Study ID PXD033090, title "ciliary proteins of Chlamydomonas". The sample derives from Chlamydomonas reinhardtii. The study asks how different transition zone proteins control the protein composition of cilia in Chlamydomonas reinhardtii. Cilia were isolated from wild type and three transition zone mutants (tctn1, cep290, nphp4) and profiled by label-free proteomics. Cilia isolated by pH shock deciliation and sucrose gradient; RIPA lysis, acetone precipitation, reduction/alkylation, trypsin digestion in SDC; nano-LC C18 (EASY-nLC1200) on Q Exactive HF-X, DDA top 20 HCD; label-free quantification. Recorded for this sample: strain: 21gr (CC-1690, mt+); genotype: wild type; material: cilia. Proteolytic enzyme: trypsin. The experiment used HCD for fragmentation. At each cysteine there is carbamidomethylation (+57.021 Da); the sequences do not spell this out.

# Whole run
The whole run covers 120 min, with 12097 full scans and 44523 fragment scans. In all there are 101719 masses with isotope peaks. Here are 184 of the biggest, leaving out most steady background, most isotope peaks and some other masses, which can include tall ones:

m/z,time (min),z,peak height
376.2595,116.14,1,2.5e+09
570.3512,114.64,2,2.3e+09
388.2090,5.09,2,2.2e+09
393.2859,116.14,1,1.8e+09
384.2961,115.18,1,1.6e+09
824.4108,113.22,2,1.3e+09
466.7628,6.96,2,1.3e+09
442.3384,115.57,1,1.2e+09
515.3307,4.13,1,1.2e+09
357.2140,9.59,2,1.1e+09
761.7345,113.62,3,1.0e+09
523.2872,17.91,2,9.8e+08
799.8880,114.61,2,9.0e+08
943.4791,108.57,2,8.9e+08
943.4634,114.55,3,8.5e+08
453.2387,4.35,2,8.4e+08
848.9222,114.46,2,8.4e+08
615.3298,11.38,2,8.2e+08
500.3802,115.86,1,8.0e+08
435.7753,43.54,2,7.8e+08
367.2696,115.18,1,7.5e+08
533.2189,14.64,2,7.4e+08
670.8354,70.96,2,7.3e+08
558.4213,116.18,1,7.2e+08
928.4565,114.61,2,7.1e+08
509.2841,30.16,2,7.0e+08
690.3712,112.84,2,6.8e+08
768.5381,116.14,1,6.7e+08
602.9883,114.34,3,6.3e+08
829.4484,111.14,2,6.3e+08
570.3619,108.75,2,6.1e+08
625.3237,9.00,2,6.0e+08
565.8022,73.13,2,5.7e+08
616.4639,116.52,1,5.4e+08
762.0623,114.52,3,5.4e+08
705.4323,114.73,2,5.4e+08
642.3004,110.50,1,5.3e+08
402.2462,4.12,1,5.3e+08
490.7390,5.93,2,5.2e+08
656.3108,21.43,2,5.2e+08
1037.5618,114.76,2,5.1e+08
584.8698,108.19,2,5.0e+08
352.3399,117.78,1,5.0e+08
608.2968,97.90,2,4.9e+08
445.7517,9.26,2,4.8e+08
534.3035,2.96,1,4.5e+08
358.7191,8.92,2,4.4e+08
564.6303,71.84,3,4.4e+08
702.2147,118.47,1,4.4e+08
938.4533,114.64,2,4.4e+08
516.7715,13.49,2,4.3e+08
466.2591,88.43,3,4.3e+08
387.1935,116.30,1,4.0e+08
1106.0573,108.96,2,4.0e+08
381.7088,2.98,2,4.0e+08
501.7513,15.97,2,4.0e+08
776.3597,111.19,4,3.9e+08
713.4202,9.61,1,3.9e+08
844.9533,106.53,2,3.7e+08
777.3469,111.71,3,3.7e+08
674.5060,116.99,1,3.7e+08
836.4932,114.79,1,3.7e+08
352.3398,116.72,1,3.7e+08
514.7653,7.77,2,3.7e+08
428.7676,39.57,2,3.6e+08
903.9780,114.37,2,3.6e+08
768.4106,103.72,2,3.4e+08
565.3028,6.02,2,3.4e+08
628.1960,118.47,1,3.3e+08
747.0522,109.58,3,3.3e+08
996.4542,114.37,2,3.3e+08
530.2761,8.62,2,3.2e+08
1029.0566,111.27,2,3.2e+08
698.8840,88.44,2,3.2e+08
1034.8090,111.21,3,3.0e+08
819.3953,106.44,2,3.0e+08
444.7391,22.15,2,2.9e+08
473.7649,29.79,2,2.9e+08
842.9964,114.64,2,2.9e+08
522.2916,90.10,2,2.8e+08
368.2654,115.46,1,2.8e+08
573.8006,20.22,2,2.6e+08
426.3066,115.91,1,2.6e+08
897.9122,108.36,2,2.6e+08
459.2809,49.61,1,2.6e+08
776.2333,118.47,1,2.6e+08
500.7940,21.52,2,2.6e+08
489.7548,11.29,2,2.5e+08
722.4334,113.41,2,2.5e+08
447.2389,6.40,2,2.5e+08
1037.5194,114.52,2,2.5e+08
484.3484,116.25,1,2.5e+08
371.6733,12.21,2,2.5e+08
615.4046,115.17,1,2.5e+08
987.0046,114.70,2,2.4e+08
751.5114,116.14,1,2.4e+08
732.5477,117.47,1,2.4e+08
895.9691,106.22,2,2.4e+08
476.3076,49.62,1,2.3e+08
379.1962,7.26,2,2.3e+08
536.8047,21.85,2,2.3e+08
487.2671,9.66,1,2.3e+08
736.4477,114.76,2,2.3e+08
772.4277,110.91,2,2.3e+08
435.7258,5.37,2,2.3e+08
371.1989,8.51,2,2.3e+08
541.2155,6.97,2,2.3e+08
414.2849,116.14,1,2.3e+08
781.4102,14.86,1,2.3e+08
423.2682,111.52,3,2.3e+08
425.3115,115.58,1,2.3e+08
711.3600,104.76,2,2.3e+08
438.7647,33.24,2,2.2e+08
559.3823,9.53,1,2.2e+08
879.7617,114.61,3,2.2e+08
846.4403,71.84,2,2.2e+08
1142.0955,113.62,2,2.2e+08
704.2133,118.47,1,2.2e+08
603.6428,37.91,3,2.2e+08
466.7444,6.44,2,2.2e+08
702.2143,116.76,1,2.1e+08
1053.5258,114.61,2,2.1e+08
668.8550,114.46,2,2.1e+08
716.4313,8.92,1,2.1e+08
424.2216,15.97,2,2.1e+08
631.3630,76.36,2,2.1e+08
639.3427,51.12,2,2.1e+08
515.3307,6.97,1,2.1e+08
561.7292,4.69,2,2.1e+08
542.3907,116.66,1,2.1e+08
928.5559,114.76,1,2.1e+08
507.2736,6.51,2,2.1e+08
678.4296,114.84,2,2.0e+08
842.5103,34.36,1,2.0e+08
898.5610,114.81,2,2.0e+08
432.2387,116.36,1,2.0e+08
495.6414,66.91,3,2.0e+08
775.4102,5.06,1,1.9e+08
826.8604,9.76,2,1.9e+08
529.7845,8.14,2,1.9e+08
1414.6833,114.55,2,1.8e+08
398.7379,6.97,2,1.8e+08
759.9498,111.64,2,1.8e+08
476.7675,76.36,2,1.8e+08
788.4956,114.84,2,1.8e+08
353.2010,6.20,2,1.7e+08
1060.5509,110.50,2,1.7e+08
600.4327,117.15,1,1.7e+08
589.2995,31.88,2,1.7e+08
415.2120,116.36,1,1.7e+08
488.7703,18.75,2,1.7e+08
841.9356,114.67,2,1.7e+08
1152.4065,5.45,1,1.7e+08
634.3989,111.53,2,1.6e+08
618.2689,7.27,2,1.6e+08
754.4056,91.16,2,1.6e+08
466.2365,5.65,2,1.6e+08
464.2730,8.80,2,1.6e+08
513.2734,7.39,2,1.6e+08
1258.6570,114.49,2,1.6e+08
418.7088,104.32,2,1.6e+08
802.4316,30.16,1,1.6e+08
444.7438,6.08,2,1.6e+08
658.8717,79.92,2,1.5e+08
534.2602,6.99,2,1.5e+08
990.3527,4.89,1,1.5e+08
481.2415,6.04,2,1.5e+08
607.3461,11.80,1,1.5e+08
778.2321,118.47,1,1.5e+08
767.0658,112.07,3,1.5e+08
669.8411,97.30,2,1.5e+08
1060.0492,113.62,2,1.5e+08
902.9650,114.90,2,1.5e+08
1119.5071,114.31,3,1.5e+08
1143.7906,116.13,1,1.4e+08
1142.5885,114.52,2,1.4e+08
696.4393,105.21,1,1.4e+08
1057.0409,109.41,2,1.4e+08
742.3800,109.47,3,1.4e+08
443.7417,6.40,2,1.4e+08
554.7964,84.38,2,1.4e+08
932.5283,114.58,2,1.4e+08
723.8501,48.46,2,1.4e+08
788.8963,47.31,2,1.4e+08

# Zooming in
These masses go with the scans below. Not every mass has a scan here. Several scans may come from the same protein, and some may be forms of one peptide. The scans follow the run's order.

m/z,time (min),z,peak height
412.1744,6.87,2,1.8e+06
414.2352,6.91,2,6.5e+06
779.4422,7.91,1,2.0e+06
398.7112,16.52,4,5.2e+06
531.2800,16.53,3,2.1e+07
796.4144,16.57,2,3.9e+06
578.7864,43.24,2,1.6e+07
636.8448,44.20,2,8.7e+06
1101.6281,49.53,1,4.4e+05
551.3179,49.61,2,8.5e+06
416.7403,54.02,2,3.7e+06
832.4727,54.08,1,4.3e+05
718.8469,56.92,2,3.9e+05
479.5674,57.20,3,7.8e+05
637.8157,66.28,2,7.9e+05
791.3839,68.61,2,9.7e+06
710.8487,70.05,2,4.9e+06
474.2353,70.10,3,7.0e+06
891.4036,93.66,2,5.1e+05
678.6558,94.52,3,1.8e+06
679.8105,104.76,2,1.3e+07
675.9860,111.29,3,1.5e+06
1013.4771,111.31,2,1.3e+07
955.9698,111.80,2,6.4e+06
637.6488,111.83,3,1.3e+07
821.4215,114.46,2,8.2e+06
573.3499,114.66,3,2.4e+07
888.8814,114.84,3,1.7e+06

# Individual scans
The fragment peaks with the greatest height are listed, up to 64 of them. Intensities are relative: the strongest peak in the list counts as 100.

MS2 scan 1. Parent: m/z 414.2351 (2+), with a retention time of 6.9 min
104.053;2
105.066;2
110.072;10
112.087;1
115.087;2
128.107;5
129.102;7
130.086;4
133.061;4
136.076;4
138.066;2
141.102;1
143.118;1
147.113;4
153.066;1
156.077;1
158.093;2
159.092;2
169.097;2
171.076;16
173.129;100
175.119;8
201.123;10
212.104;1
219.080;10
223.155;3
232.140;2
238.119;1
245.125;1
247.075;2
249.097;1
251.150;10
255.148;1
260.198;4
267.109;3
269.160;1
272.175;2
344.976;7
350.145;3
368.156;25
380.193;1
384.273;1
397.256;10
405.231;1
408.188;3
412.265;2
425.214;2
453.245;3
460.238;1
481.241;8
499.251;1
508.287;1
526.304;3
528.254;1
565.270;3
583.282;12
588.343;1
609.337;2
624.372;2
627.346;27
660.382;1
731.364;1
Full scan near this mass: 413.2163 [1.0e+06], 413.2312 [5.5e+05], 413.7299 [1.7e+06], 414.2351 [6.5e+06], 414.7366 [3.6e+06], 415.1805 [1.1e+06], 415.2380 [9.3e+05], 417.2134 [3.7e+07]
Marked peaks: a2 173.129 | y5 627.346 | internal TEH 368.156 | immonium H 110.072 | y3 397.256 | b2 201.123 | internal HL 251.150 | internal ITEH 481.241 | y1-18 129.102 | y1-17 130.086 | y2 260.198 | y1 147.113 | internal HL-28 223.155 | internal TEH-18 350.145 | internal EH 267.109 | y4 526.304 | y5-18 609.337 | y4-18 508.287 | internal EH-18 249.097 | internal EHL 380.193 | p-18(2+) 405.231
Peptide call: SITEHLK
Probability: 0.98
Other candidates: none in contention

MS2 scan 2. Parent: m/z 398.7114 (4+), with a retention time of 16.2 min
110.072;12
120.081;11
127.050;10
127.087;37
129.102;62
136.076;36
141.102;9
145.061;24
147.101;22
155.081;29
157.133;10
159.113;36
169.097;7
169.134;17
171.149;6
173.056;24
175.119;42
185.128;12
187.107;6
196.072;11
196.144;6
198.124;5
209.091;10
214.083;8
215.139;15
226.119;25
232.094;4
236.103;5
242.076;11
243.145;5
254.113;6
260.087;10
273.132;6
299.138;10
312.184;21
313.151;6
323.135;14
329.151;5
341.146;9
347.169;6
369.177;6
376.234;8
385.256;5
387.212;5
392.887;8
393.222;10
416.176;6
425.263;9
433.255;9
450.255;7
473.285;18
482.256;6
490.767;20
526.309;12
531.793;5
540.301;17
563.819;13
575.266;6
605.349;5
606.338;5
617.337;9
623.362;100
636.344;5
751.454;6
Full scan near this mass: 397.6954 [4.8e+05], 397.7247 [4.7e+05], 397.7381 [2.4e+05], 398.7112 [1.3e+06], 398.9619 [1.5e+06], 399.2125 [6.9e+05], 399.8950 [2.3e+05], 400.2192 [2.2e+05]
Marked peaks: y5 623.362 | y1 175.119 | internal GP-28 127.087 | internal SV-28 159.113 | internal GP 155.081 | a2 145.061 | b2 173.056 | y8(2+) 490.767 | y9(2+) 540.301 | internal TL 215.139 | immonium H 110.072 | y4 526.309 | b3-18 242.076 | b3 260.087 | y10(3+) isotope 393.222 | y7(2+) 433.255 | y11(2+) 617.337 | y3 425.263 | b4-18 341.146 | y6(2+) 376.234 | y10(3+) 392.887 | internal SV-18 169.097 | y8-17(2+) 482.256 | internal SV 187.107 | y6 751.454 | internal GPVD 369.177 | b5 416.176 | y5-18 605.349 | internal NK 243.145 | y5-17 606.338 | y9-17(2+) 531.793 | a3 232.094
Peptide call: DGSVGPVDNKPTLHR
Probability: 0.99
Other candidates: none in contention

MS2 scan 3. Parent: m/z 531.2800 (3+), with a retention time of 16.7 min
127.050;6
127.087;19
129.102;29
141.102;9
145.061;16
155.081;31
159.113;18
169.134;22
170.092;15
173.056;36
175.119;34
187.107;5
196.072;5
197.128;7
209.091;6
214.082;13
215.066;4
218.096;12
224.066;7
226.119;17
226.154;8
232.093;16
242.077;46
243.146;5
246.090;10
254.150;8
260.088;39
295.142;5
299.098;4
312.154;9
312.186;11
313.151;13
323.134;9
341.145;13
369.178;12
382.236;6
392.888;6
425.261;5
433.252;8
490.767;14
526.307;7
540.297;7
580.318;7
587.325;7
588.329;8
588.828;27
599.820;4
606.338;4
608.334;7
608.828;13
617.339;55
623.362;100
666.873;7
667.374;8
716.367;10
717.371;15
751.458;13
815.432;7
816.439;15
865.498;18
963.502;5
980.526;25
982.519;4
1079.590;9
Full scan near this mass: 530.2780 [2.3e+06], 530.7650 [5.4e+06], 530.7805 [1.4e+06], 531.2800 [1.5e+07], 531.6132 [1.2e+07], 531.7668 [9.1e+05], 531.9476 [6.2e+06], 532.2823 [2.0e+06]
The same neutral mass as scan 2, in a different charge state and at about the same time. Shared peaks include scan 2's y3, y4, y5, y6, y7(2+), y8(2+), y9(2+) and y11(2+).
Marked peaks: y5 623.362 | y11(2+) 617.339 | b3-18 242.077 | b3 260.088 | b2 173.056 | y1 175.119 | internal GP 155.081 | y10(2+) 588.828 | y8 980.526 | internal PV-28 169.134 | internal GP-28 127.087 | y7 865.498 | internal SV-28 159.113 | a3 232.093 | a2 145.061 | y8(2+) 490.767 | y6 751.458 | y11-17(2+) 608.828 | b4-18 341.145 | internal GPVD 369.178 | y5(2+) 312.186 | y9 1079.590 | internal PVD 312.154 | y7(2+) 433.252 | y12(2+) isotope 667.374 | internal KP 226.154 | internal VGP 254.150 | internal PV 197.128 | y10-17(2+) 580.318 | y4 526.307 | y9(2+) 540.297 | y11-18(2+) 608.334 | y12(2+) 666.873 | y3 425.261 | y8-17 963.502 | internal NK 243.146 | internal SV 187.107 | y5-17 606.338
Peptide call: DGSVGPVDNKPTLHR
Probability: 0.99
Other candidates: none in contention

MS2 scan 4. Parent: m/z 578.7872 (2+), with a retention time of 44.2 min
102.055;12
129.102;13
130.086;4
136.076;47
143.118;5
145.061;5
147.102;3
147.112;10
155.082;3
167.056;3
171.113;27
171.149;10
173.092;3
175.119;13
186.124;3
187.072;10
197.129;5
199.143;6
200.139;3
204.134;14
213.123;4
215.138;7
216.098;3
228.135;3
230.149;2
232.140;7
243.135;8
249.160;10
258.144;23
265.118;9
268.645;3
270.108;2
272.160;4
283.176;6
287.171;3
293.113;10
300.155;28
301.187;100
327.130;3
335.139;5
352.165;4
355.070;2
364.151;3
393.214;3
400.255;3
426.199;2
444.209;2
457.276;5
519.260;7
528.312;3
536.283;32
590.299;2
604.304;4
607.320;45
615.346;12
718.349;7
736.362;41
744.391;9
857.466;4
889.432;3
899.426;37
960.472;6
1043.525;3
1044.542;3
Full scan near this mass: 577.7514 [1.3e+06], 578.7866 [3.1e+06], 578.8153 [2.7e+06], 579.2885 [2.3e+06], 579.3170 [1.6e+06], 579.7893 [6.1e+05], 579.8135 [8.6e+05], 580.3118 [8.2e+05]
Marked peaks: immonium Y 136.076 | y5 607.320 | y6 736.362 | y7 899.426 | y4 536.283 | b3 258.144 | y1 175.119 | immonium E 102.055 | y4-17 519.260 | b2 145.061 | internal YEA 364.151 | a3 230.149 | y5-17 590.299
Peptide call: SGLYEAPTYR
Probability: 0.99
Other candidates: none in contention
Apparently also in the isolation window: LGELESAGVPGK/2 at m/z 578.82, with y1 147.112 | b2 171.113 | y2 204.134 | b3 300.155 | y3 301.187 | y4 400.255 | y5 457.276 | y6 528.312 | y7 615.346 | y8 744.391

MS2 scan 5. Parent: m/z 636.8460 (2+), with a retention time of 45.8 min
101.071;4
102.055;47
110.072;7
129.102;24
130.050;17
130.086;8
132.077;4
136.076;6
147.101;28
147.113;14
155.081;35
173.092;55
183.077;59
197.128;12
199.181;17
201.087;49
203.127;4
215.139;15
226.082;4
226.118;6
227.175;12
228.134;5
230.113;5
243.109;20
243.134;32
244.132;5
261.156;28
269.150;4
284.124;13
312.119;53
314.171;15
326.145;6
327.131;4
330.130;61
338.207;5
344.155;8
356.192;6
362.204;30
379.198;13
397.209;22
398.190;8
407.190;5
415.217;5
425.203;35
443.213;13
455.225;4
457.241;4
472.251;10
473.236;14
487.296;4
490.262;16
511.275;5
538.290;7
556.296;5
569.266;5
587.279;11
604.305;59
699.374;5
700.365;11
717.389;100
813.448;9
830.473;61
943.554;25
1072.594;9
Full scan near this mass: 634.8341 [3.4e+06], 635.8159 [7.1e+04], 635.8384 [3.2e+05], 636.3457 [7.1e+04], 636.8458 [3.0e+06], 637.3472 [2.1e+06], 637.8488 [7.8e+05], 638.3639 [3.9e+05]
Marked peaks: y6 717.389 | y7 830.473 | b3 330.130 | b2-18 183.077 | y5 604.305 | a2 173.092 | b3-18 312.119 | b2 201.087 | a1 102.055 | b4-18 425.203 | internal EL 243.134 | y3 362.204 | y2 261.156 | y8 943.554 | y1-18 129.102 | internal NQ 243.109 | internal LL-28 199.181 | y4 490.262 | internal AEL 314.171 | internal EL-28 215.139 | y1 147.113 | y4-17 473.236 | b4 443.213 | internal LL 227.175 | y6-17 700.365 | y5-17 587.279 | y4-18 472.251 | y9 1072.594 | y7-17 813.448 | internal NQT 344.155 | y1-17 130.086 | b5-18 538.290 | internal NQT-18 326.145 | internal LNQ 356.192 | internal LN 228.134 | b5 556.296 | a4 415.217 | internal QT 230.113 | y2-17 244.132 | y6-18 699.374 | internal LNQT 457.241 | immonium Q 101.071
Peptide call: EAELLLNQTNK
Probability: 0.99
Other candidates: none in contention

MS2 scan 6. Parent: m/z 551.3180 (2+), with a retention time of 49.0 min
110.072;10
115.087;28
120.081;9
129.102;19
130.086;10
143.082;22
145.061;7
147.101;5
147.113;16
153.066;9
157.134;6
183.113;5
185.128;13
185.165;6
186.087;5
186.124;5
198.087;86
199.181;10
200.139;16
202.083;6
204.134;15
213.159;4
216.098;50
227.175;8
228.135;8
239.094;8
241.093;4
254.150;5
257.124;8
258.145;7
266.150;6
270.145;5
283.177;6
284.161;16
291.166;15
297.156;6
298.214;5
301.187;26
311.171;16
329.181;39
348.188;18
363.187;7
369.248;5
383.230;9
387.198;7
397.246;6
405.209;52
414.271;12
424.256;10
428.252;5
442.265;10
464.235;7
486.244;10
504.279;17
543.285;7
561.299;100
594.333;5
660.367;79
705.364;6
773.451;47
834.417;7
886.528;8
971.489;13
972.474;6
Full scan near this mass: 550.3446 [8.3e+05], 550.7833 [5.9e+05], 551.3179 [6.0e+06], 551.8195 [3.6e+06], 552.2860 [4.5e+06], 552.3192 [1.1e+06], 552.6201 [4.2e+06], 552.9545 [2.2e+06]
Marked peaks: y7 561.299 | b3-18 198.087 | y8 660.367 | y5 405.209 | b3 216.098 | y9 773.451 | b4 329.181 | a4 301.187 | y1-18 129.102 | y4 348.188 | y6 504.279 | b4-18 311.171 | y1 147.113 | y3 291.166 | y2 204.134 | internal AL 185.128 | a5 414.271 | y1-17 130.086 | internal LL-28 199.181 | b5-18 424.256 | b5 442.265 | internal LL 227.175 | y10 886.528 | b2 145.061 | y7-18 543.285 | y5-18 387.198 | internal LV-28 185.165 | internal AL-28 157.134 | internal GGS 202.083 | internal ALL 298.214 | internal LVGV 369.248 | y2-18 186.124 | internal LV 213.159
Peptide call: GSALLVGVGGSGK
Probability: 0.99
Other candidates: none in contention
Apparently also in the isolation window: AANLNSIHEQLTSEK/3 at m/z 552.29, with b2 143.082 | b3 257.124 | y3 363.187 | y4 464.235 | y7 834.417

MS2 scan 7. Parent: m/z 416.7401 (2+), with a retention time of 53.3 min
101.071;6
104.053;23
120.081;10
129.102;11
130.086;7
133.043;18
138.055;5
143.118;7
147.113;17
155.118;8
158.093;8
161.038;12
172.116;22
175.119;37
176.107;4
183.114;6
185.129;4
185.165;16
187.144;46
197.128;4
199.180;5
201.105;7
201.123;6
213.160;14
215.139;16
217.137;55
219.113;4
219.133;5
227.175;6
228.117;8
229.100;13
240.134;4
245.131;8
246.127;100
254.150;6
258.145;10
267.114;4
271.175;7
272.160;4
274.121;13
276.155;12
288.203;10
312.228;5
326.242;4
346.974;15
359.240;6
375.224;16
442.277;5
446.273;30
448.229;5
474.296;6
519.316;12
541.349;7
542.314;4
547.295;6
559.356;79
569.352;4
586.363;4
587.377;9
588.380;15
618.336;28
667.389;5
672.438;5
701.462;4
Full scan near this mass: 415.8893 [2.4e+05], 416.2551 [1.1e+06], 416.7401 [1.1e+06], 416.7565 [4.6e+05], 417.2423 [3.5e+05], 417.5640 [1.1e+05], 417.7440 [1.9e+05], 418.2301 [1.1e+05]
Marked peaks: a2 246.127 | y5 559.356 | y1 175.119 | y4 446.273 | a1 133.043 | b2 274.121 | y2 288.203 | y1-17 158.093 | y2-17 271.175 | y5-18 541.349 | internal LSA-18 254.150 | y3 359.240 | y6 672.438 | internal LSA 272.160
Peptide call: CILSAIR
Probability: 0.99
Other candidates: none in contention

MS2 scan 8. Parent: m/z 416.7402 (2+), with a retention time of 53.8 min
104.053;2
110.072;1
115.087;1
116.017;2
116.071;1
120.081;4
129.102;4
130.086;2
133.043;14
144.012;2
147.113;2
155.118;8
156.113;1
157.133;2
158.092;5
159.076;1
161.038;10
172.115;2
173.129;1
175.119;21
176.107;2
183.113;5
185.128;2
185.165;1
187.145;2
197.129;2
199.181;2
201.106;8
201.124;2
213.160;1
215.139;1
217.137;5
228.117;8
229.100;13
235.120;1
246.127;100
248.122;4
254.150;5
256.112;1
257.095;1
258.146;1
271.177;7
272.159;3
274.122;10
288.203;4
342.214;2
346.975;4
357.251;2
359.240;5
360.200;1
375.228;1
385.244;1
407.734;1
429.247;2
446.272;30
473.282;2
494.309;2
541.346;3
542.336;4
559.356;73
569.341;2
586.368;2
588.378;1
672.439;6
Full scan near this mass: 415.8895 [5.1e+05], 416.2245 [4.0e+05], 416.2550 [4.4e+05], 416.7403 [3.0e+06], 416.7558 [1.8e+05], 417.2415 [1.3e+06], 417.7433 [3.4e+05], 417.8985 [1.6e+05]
The same precursor as scan 7. Recurring here: that scan's b2, y1, y2, y3, y4, y5 and y6.
Marked peaks: a2 246.127 | y5 559.356 | y4 446.272 | y1 175.119 | a1 133.043 | b2 274.122 | y2-17 271.177 | y6 672.439 | internal LS-18 183.113 | y1-17 158.092 | y3 359.240 | internal LSA-18 254.150 | y2 288.203 | y5-18 541.346 | internal LSA 272.159 | internal AI-28 157.133 | y4-17 429.247 | y3-17 342.214 | internal LS 201.124 | internal AI 185.128 | b2-18 256.112 | internal LS-28 173.129 | internal SA 159.076 | internal ILSA 385.244 | p-18(2+) 407.734
Peptide call: CILSAIR
Probability: 0.99
Other candidates: none in contention

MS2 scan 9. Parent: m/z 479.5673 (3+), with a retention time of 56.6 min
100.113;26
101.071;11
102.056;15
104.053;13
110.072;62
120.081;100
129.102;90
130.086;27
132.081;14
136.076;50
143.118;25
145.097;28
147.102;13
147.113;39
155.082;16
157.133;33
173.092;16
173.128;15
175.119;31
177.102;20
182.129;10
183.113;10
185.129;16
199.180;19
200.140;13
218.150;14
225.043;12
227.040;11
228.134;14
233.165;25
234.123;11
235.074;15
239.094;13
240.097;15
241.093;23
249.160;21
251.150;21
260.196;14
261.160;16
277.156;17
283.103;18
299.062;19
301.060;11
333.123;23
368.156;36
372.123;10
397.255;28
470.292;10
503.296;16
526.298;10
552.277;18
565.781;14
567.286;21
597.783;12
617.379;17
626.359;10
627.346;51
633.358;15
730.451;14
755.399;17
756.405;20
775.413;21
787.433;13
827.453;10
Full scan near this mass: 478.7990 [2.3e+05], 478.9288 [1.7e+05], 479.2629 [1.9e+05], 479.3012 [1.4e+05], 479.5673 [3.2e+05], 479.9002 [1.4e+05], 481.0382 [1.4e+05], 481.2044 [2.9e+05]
Against scan 1, this peptide measures about 609.22 Da heavier. The peaks in common include that scan's y1, y2, y3, y4 and y5.
Marked peaks: immonium F 120.081 | y1-18 129.102 | immonium H 110.072 | y5 627.346 | y1 147.113 | internal TEH 368.156 | y3 397.255 | y1-17 130.086 | immonium E 102.056 | b2 235.074 | y2 260.196 | immonium M 104.053 | y4 526.298 | y7 827.453
Peptide call: M[+15.9949]SNFNSITEHLK
Probability: 0.99
Other candidates: none in contention

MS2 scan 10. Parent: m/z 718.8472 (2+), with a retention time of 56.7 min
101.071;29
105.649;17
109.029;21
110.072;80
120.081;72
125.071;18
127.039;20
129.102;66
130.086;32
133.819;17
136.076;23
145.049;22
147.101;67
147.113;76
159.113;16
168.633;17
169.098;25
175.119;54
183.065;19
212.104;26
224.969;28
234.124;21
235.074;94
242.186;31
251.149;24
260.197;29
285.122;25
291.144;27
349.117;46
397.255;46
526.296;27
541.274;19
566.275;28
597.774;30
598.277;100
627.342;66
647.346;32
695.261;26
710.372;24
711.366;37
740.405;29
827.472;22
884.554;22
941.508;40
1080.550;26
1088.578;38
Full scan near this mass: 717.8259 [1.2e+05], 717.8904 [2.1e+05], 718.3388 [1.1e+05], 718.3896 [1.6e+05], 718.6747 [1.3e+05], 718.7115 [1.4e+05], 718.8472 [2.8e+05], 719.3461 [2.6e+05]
The same neutral mass as scan 9, at another charge and at about the same time. Recurring here: scan 9's b2, y1, y2, y3, y4, y5 and y7.
Marked peaks: b2 235.074 | immonium H 110.072 | y1 147.113 | immonium F 120.081 | y1-18 129.102 | y5 627.342 | y3 397.255 | b3 349.117 | y8 941.508 | y9 1088.578 | y1-17 130.086 | y2-18 242.186 | y2 260.197 | y4 526.296 | internal HL 251.149 | y7 827.472
Peptide call: M[+15.9949]SNFNSITEHLK
Probability: 0.99
Other candidates: none in contention

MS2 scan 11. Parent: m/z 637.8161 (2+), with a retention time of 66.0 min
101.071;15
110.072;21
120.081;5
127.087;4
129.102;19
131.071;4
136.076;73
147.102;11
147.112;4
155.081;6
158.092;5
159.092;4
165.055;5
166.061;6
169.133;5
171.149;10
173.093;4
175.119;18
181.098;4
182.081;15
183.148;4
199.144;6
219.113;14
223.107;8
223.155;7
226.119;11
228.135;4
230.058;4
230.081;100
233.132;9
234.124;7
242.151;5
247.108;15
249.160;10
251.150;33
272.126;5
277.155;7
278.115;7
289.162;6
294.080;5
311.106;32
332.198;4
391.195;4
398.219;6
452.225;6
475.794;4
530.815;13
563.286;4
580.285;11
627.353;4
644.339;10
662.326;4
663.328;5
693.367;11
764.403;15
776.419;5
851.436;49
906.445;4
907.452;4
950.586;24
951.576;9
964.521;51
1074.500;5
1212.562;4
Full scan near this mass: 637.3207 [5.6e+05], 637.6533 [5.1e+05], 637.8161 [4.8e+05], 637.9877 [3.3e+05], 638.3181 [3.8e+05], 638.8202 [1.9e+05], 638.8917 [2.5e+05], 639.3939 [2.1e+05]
Marked peaks: immonium Y 136.076 | y9 964.521 | y8 851.436 | b2 311.106 | y1 175.119 | y7 764.403 | b2-64 247.108 | immonium Q 101.071 | y6 693.367 | y5 580.285 | internal YGG 278.115 | y4 452.225 | y3 289.162 | y1-17 158.092
Peptide call: YM[+15.9949]ISAIQYGGR
Probability: 0.99
Other candidates: none in contention

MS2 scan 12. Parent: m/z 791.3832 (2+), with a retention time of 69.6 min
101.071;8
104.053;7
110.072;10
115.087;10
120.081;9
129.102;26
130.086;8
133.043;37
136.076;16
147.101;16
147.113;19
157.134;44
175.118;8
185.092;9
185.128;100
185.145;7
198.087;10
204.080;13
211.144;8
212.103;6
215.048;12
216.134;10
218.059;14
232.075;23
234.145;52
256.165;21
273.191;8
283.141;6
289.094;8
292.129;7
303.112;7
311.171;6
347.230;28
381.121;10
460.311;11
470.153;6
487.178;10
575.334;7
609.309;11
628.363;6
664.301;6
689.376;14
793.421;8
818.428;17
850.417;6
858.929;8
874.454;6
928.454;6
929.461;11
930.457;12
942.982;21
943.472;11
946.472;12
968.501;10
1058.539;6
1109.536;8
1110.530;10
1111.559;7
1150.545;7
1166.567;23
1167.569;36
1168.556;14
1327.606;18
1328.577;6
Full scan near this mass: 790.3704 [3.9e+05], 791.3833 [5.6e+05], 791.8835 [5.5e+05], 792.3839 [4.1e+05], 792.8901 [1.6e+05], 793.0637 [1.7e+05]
Marked peaks: b2 185.128 | y2 234.145 | a2 157.134 | immonium C(cam) 133.043 | y3 347.230 | y1-18 129.102 | y10 1166.567 | internal AC 232.075 | b3 256.165 | y1 147.113 | y7 818.428 | immonium Y 136.076 | internal CG 218.059 | y6 689.376 | internal AC-28 204.080 | y8 946.472 | y8-17 isotope 930.457 | y4 460.311 | y8-17 929.461 | internal CGY 381.121 | y2-18 216.134 | internal QEND 487.178 | y1-17 130.086 | internal ACG 289.094 | immonium Q 101.071 | y9 1109.536 | y5 575.334 | internal YQ 292.129 | internal AAC 303.112
Peptide call: LAACGYQENDILSK
Probability: 0.99
Other candidates: none in contention

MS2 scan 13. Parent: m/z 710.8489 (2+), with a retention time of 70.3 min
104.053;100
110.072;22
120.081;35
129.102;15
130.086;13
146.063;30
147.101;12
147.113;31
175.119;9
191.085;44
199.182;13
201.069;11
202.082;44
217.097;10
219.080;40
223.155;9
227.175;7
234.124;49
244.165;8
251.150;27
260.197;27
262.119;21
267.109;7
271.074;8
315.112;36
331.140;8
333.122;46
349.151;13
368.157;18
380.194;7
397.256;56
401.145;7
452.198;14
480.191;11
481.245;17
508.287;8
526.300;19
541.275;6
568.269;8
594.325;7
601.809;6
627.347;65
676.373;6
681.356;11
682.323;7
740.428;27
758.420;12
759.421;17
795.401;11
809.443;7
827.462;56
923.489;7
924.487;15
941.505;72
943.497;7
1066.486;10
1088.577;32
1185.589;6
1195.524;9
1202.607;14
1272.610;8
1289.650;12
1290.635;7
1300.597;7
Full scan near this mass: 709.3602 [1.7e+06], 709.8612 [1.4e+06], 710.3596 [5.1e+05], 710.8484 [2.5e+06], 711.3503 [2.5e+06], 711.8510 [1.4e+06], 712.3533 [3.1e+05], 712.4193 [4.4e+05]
Relative to scan 10, the neutral mass is about 16.00 Da lighter. Shared peaks include that scan's y1, y2, y3, y4, y5, y7, y8 and y9. Moved by the same mass: scan 10's b2 to 219.080, b3 to 333.122.
Marked peaks: immonium M 104.053 | y8 941.505 | y5 627.347 | y7 827.462 | y3 397.256 | internal NF-28 234.124 | b3 333.122 | internal SN 202.082 | a2 191.085 | b2 219.080 | b3-18 315.112 | immonium F 120.081 | y9 1088.577 | y1 147.113 | internal HL 251.150 | y6 740.428 | y2 260.197 | immonium H 110.072 | internal NF 262.119 | y4 526.300 | internal TEH 368.157 | y1-18 129.102 | y8-17 924.487 | a4 452.198 | y10 1202.607 | y1-17 130.086 | internal SNF 349.151 | y11 1289.650 | b4 480.191 | b2-18 201.069 | internal HL-28 223.155 | internal SNF-18 331.140 | y4-18 508.287 | internal EH 267.109 | internal EHL 380.194 | y8-18 923.489 | y10(2+) 601.809 | y10-17 1185.589
Peptide call: MSNFNSITEHLK
Probability: 0.99
Other candidates: none in contention

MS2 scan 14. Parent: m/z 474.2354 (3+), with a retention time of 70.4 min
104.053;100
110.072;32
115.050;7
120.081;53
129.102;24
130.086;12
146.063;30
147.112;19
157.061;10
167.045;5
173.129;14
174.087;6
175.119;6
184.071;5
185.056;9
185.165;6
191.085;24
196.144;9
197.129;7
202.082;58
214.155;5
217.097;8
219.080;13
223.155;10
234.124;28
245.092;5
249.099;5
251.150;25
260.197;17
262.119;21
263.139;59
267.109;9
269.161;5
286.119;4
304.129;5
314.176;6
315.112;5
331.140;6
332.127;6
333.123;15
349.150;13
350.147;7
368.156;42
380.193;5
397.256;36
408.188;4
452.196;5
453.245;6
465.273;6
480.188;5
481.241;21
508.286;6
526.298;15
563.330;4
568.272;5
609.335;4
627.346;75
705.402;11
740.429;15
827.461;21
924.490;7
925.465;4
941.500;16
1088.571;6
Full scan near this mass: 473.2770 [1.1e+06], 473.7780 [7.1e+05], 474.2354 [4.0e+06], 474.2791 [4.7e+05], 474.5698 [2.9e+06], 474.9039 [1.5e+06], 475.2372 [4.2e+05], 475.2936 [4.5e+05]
Same neutral mass as scan 13, in a different charge state and at about the same time. Shared peaks include that scan's y2, y3, y4, y5, y6, y7, y8 and y9.
Marked peaks: immonium M 104.053 | y5 627.346 | internal SN 202.082 | immonium F 120.081 | internal TEH 368.156 | y3 397.256 | immonium H 110.072 | internal NF-28 234.124 | internal HL 251.150 | a2 191.085 | y1-18 129.102 | internal NF 262.119 | internal ITEH 481.241 | y7 827.461 | y1 147.112 | y2 260.197 | y8 941.500 | b3 333.123 | y4 526.298 | y6 740.429 | b2 219.080 | internal SNF 349.150 | y1-17 130.086 | internal HL-28 223.155 | internal EH 267.109 | internal TEH-18 350.147 | y9 1088.571 | internal SN-28 174.087 | y5(2+) 314.176 | internal SNF-18 331.140 | y4-18 508.286 | a4 452.196 | b4 480.188 | internal EH-18 249.099 | internal SN-18 184.071 | internal EHL 380.193 | b3-18 315.112 | y5-18 609.335
Peptide call: MSNFNSITEHLK
Probability: 0.99
Other candidates: none in contention

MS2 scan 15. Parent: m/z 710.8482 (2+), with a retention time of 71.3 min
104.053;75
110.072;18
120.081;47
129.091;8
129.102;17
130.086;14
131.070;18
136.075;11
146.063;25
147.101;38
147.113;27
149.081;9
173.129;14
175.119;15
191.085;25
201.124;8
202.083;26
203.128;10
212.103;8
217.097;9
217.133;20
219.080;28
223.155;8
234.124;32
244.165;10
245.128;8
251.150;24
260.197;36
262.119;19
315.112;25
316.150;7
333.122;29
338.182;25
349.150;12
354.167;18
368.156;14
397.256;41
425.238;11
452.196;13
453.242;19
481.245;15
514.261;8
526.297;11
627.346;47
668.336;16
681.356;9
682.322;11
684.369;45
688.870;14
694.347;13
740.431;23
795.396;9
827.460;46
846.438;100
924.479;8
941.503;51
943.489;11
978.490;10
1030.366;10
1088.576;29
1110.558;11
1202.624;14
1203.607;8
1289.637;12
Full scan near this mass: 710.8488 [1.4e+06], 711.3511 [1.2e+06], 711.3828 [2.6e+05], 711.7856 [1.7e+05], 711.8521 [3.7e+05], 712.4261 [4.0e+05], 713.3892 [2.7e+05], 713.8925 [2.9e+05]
The same precursor as scan 13. Recurring here: that scan's y3, y4, y5, y6, y7, y8, y9 and y10.
Marked peaks: immonium M 104.053 | y8 941.503 | y5 627.346 | immonium F 120.081 | y7 827.460 | y3 397.256 | y2 260.197 | internal NF-28 234.124 | b3 333.122 | y9 1088.576 | b2 219.080 | y1 147.113 | internal SN 202.083 | a2 191.085 | b3-18 315.112 | internal HL 251.150 | y6 740.431 | internal NF 262.119 | immonium H 110.072 | y1-18 129.102 | y10 1202.624 | internal TEH 368.156 | internal SI-28 173.129 | y1-17 130.086 | internal SNF 349.150 | y4 526.297 | internal HL-28 223.155 | y8-17 924.479 | internal SI 201.124
Peptide call: MSNFNSITEHLK
Probability: 0.99
Other candidates: none in contention

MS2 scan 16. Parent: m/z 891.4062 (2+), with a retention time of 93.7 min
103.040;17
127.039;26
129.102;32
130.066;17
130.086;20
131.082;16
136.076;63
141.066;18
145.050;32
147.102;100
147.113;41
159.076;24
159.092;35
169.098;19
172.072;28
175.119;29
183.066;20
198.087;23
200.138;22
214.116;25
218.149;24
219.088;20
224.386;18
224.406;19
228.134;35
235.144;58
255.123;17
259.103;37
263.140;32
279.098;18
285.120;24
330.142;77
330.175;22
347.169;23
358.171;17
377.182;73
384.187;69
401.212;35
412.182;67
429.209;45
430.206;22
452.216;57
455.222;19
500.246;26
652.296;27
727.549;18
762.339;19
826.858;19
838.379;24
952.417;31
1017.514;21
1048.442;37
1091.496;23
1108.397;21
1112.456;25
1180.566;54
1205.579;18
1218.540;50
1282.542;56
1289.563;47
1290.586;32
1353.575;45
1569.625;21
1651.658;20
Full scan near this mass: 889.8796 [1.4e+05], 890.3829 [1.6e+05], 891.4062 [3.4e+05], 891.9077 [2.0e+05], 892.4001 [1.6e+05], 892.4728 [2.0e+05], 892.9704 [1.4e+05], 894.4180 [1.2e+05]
Marked peaks: b4 330.142 | b5-17 412.182 | y4 452.216 | y11 1282.542 | b5 429.209 | y12 1353.575 | y1 147.113 | internal SGN 259.103 | a5 401.212 | internal VAG 228.134 | immonium W 159.092 | y1-18 129.102 | y8 952.417 | y6 652.296 | b6 500.246 | y9 1112.456 | y7 838.379 | y2 218.149 | b2 159.076 | b3-18 198.087 | y2-18 200.138 | y1-17 130.086 | b2-18 141.066 | internal SGNV 358.171 | a2 131.082
Peptide call: ASGNVAGLCNWAESM[+15.9949]AK
Probability: 0.99
Other candidates: none in contention

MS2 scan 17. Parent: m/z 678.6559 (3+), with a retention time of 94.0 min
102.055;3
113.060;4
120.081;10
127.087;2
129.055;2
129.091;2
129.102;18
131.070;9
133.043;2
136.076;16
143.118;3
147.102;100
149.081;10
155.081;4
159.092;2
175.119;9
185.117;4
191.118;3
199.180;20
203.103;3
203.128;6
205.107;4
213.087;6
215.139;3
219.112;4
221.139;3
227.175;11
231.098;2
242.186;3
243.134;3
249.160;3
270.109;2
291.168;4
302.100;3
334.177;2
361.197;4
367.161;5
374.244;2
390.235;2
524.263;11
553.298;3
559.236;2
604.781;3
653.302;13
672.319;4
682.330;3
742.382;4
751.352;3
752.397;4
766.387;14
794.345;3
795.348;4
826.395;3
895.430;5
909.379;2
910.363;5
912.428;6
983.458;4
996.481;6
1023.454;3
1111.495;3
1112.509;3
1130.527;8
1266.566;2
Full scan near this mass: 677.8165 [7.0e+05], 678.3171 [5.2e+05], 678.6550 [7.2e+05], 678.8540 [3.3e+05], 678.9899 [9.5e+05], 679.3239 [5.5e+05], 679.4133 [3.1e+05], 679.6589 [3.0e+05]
Marked peaks: immonium Y 136.076 | y5 766.387 | y4 653.302 | y3 524.263 | y1 175.119 | y7 996.481 | y6 895.430 | internal PGPD 367.161 | b6 672.319 | y2 361.197 | b8 826.395 | b2 242.186 | internal DGE 302.100 | y8 1111.495 | immonium E 102.055 | y9(2+) 604.781 | immonium W 159.092 | internal GPD 270.109
Peptide call: IKDGEEPGPDTELEYWR
Probability: 0.99
Other candidates: none in contention

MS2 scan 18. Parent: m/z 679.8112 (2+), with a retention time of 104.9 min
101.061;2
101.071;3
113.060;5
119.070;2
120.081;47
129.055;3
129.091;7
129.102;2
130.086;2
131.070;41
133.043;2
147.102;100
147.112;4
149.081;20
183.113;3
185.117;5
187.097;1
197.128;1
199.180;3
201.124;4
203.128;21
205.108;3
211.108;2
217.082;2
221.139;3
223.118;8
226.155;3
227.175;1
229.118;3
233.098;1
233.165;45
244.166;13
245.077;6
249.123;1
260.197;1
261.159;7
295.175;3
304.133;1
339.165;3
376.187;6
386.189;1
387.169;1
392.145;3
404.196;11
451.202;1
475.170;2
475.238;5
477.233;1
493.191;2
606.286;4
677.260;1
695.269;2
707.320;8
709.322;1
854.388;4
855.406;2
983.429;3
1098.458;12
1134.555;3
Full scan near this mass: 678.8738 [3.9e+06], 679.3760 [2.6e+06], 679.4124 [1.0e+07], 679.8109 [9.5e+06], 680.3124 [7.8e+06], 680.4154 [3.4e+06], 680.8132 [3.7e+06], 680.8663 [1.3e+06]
Marked peaks: immonium F 120.081 | a2 233.165 | y2 244.166 | y9 1098.458 | y3 404.196 | y6 707.320 | b2 261.159 | b3 376.187 | y4 475.238 | y7 854.388 | y1 147.112 | internal DEF 392.145 | y2-18 226.155 | y8 983.429 | y1-18 129.102 | internal DEFT 493.191 | immonium C(cam) 133.043 | y1-17 130.086 | internal TMA 304.133 | y3-17 387.169 | internal FTMA 451.202
Peptide call: FIDEFTMACPK
Probability: 0.99
Other candidates: none in contention

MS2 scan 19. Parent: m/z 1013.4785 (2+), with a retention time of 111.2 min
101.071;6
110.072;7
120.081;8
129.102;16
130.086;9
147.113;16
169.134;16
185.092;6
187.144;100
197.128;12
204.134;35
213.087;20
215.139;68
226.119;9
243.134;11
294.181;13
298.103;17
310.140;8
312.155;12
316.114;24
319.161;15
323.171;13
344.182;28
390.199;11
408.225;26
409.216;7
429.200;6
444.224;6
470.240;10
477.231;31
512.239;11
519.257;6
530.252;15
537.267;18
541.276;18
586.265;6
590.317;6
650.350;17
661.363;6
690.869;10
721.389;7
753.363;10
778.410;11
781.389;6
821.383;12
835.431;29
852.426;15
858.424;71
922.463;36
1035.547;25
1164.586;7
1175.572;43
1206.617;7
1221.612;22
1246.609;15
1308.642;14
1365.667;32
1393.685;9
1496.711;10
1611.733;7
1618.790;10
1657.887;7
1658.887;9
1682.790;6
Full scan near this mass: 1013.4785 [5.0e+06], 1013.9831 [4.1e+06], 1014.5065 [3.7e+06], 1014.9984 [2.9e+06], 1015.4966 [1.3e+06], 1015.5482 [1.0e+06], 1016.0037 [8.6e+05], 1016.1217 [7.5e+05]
Marked peaks: a2 187.144 | b2 215.139 | y9 922.463 | y14 1365.667 | y8 835.431 | b3 344.182 | y3 408.225 | y10 1035.547 | internal EAD 316.114 | y12 1221.612 | y4 537.267 | y5 650.350 | internal EAD-18 298.103 | y1-18 129.102 | y1 147.113 | y13 1308.642 | y2 294.181 | b2-18 197.128 | internal LE 243.134 | b5-18 512.239 | y7 778.410 | y15 1496.711 | y1-17 130.086 | immonium F 120.081 | y16 1611.733 | y11 1164.586 | y6 721.389 | internal LEAD 429.200 | y4-18 519.257
Peptide call: TLEADMGSGELSGGALENFK
Probability: 0.99
Other candidates: none in contention

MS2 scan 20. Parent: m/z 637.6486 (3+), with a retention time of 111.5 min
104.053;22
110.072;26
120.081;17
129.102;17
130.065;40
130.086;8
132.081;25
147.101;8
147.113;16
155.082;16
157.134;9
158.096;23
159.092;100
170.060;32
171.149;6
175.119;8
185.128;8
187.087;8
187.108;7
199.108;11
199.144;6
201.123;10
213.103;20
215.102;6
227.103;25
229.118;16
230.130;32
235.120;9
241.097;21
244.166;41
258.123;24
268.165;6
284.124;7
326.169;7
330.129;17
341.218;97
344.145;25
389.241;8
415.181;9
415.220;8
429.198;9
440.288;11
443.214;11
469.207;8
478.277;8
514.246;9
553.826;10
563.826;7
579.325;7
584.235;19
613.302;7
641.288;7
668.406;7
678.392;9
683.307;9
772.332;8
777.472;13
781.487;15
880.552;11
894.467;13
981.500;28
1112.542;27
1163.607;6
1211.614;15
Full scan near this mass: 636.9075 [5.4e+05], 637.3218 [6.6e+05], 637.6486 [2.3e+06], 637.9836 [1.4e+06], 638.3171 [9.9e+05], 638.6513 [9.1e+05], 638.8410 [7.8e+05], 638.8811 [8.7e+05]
Marked peaks: immonium W 159.092 | y3 341.218 | y2 244.166 | a2 230.130 | y9 981.500 | y10 1112.542 | immonium H 110.072 | internal LDD 344.145 | b2 258.123 | immonium M 104.053 | internal DDV 330.129 | y1-18 129.102 | internal LD 229.118 | y1 147.113 | y11 1211.614 | y8 894.467 | internal LDDV 443.214 | internal VT 201.123 | internal HP 235.120 | y6 678.392 | internal ALDD 415.181 | internal AL-28 157.134 | y14(3+) 514.246 | internal DDVV 429.198 | y4 478.277 | internal AL 185.128 | y1-17 130.086 | internal DV-28 187.108 | y5 579.325 | internal VV-28 171.149 | internal DV 215.102 | internal VV 199.144
Peptide call: WALDDVVMSSEVTHPPK
Probability: 0.99
Other candidates: none in contention

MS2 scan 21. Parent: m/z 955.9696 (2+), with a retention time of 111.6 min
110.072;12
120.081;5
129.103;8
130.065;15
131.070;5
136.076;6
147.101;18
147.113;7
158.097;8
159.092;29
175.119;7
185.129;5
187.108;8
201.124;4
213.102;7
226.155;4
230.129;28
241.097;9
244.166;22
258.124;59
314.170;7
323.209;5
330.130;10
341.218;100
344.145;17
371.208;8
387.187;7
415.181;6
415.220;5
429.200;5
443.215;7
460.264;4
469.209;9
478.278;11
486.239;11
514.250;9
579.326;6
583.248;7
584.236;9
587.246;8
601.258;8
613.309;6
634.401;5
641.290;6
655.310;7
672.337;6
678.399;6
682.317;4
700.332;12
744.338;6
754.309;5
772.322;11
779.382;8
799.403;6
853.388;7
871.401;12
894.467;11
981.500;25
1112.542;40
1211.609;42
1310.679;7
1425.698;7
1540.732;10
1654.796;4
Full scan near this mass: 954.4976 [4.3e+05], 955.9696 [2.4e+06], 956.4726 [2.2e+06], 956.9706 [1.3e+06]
The same neutral mass as scan 20, at another charge and at about the same time. Shared peaks include that scan's y3, y4, y5, y6, y8, y9, y10 and y11.
Marked peaks: y3 341.218 | b2 258.124 | y11 1211.609 | y10 1112.542 | immonium W 159.092 | a2 230.129 | y9 981.500 | y2 244.166 | internal LDD 344.145 | b6 700.332 | immonium H 110.072 | y8 894.467 | y4 478.278 | b4 486.239 | internal DDV 330.130 | y14 1540.732 | b5 601.258 | y1-18 129.103 | b3 371.208 | y12 1310.679 | internal LDDV 443.215 | y1 147.113 | y13 1425.698 | internal DVV 314.170 | b5-18 583.248 | a6 672.337 | y5 579.326 | y6 678.399 | internal ALDD 415.181 | b7 799.403 | y3-18 323.209 | internal AL 185.129 | internal DDVV 429.200 | b6-18 682.317 | y2-18 226.155 | internal VT 201.124 | y4-18 460.264
Peptide call: WALDDVVMSSEVTHPPK
Probability: 0.99
Other candidates: none in contention

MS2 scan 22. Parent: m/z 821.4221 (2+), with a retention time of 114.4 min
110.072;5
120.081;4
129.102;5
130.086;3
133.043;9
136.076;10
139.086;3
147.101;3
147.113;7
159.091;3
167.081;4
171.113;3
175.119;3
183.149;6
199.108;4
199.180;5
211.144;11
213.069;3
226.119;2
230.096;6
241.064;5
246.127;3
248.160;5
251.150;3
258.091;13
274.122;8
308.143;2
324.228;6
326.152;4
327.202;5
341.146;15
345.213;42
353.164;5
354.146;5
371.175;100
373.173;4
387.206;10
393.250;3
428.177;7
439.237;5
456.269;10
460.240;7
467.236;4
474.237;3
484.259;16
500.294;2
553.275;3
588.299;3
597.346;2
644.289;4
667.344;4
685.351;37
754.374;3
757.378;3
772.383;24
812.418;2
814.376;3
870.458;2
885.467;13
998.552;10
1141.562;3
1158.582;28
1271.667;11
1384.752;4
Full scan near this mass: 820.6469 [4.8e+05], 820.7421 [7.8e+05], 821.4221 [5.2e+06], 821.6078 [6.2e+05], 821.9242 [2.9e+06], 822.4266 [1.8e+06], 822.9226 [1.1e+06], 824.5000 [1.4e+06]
Marked peaks: b3 371.175 | y3 345.213 | y7 685.351 | y11 1158.582 | y8 772.383 | b4 484.259 | internal PGAD 341.146 | y9 885.467 | b2 258.091 | internal PL 211.144 | y12 1271.667 | y10 998.552 | internal LIC 387.206 | a1 133.043 | internal IC 274.122 | y1 147.113 | y4 460.240 | internal PL-28 183.149 | internal PLI 324.228 | a2 230.096 | y1-18 129.102 | y2 248.160 | y3-18 327.202 | b3-18 353.164 | b5 644.289 | internal PT 199.108 | y7-18 667.344 | y13 1384.752 | internal IC-28 246.127 | y1-17 130.086 | y11-17 1141.562 | y8-18 754.374 | internal CLLS 474.237 | b6 757.378 | y6 588.299 | internal PT-28 171.113 | internal PGA 226.119 | p-18(2+) 812.418 | b7 870.458 | internal PLICL 597.346
Peptide call: CPLICLLSPGADPTK
Probability: 0.99
Other candidates: none in contention

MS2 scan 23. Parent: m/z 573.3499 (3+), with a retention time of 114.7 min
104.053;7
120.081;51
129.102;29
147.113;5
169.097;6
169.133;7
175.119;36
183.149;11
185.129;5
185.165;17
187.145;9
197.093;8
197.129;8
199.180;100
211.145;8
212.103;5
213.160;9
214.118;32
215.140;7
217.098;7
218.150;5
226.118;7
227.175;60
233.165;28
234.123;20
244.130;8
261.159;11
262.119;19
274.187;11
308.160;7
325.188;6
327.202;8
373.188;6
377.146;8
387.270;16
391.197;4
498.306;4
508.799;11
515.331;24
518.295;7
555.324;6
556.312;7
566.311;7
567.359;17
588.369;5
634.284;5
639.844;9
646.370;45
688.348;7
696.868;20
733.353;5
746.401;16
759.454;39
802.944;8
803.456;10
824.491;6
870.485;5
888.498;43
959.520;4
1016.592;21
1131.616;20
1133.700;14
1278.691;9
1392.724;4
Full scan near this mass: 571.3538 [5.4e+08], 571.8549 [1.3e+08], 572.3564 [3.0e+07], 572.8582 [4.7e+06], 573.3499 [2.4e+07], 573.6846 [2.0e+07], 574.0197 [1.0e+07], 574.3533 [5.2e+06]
Marked peaks: immonium F 120.081 | y1-18 129.102 | a2 233.165 | y11(2+) 567.359 | y11 1133.700 | b2 261.159 | y8 824.491 | y6 588.369 | y1 147.113 | y2 218.150
Peptide call: LFNPLPVLHVTGVLAK
Probability: 0.90
Other candidates: none in contention

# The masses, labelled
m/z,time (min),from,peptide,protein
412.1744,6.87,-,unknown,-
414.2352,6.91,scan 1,SITEHLK,ODA2
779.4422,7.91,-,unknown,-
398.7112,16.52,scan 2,DGSVGPVDNKPTLHR,ODA2
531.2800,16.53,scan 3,DGSVGPVDNKPTLHR,ODA2
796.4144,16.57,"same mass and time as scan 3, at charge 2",DGSVGPVDNKPTLHR,ODA2
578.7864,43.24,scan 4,SGLYEAPTYR,a variant or close relative of ODA2
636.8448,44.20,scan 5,EAELLLNQTNK,ODA2
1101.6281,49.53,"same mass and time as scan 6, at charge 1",GSALLVGVGGSGK,a variant or close relative of ODA2
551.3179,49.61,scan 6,GSALLVGVGGSGK,a variant or close relative of ODA2
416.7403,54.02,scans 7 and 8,CILSAIR,a variant or close relative of ODA2
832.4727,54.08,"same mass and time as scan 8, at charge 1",CILSAIR,a variant or close relative of ODA2
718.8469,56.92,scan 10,M[+15.9949]SNFNSITEHLK,ODA2
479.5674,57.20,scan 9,M[+15.9949]SNFNSITEHLK,ODA2
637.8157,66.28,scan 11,YM[+15.9949]ISAIQYGGR,a variant or close relative of ODA2
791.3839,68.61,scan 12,LAACGYQENDILSK,a variant or close relative of ODA2
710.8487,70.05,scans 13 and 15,MSNFNSITEHLK,ODA2
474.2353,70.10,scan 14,MSNFNSITEHLK,ODA2
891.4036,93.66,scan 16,ASGNVAGLCNWAESM[+15.9949]AK,a variant or close relative of ODA2
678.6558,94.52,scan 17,IKDGEEPGPDTELEYWR,a variant or close relative of ODA2
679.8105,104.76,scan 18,FIDEFTMACPK,a variant or close relative of ODA2
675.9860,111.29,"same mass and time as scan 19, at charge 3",TLEADMGSGELSGGALENFK,a variant or close relative of ODA2
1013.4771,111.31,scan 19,TLEADMGSGELSGGALENFK,a variant or close relative of ODA2
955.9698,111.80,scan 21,WALDDVVMSSEVTHPPK,a variant or close relative of ODA2
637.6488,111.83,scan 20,WALDDVVMSSEVTHPPK,a variant or close relative of ODA2
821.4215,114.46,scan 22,CPLICLLSPGADPTK,a variant or close relative of ODA2
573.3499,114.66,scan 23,LFNPLPVLHVTGVLAK,a variant or close relative of ODA2
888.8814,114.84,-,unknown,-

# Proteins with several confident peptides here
- Scans 1, 2, 3, 4, 5, 6, 7, 8, 9, 10, 11, 12, 13, 14, 15, 16, 17, 18, 19, 20, 21, 22 and 23: 16 peptides of Dynein gamma chain, flagellar outer arm (ODA2, Q39575) or of its close relatives.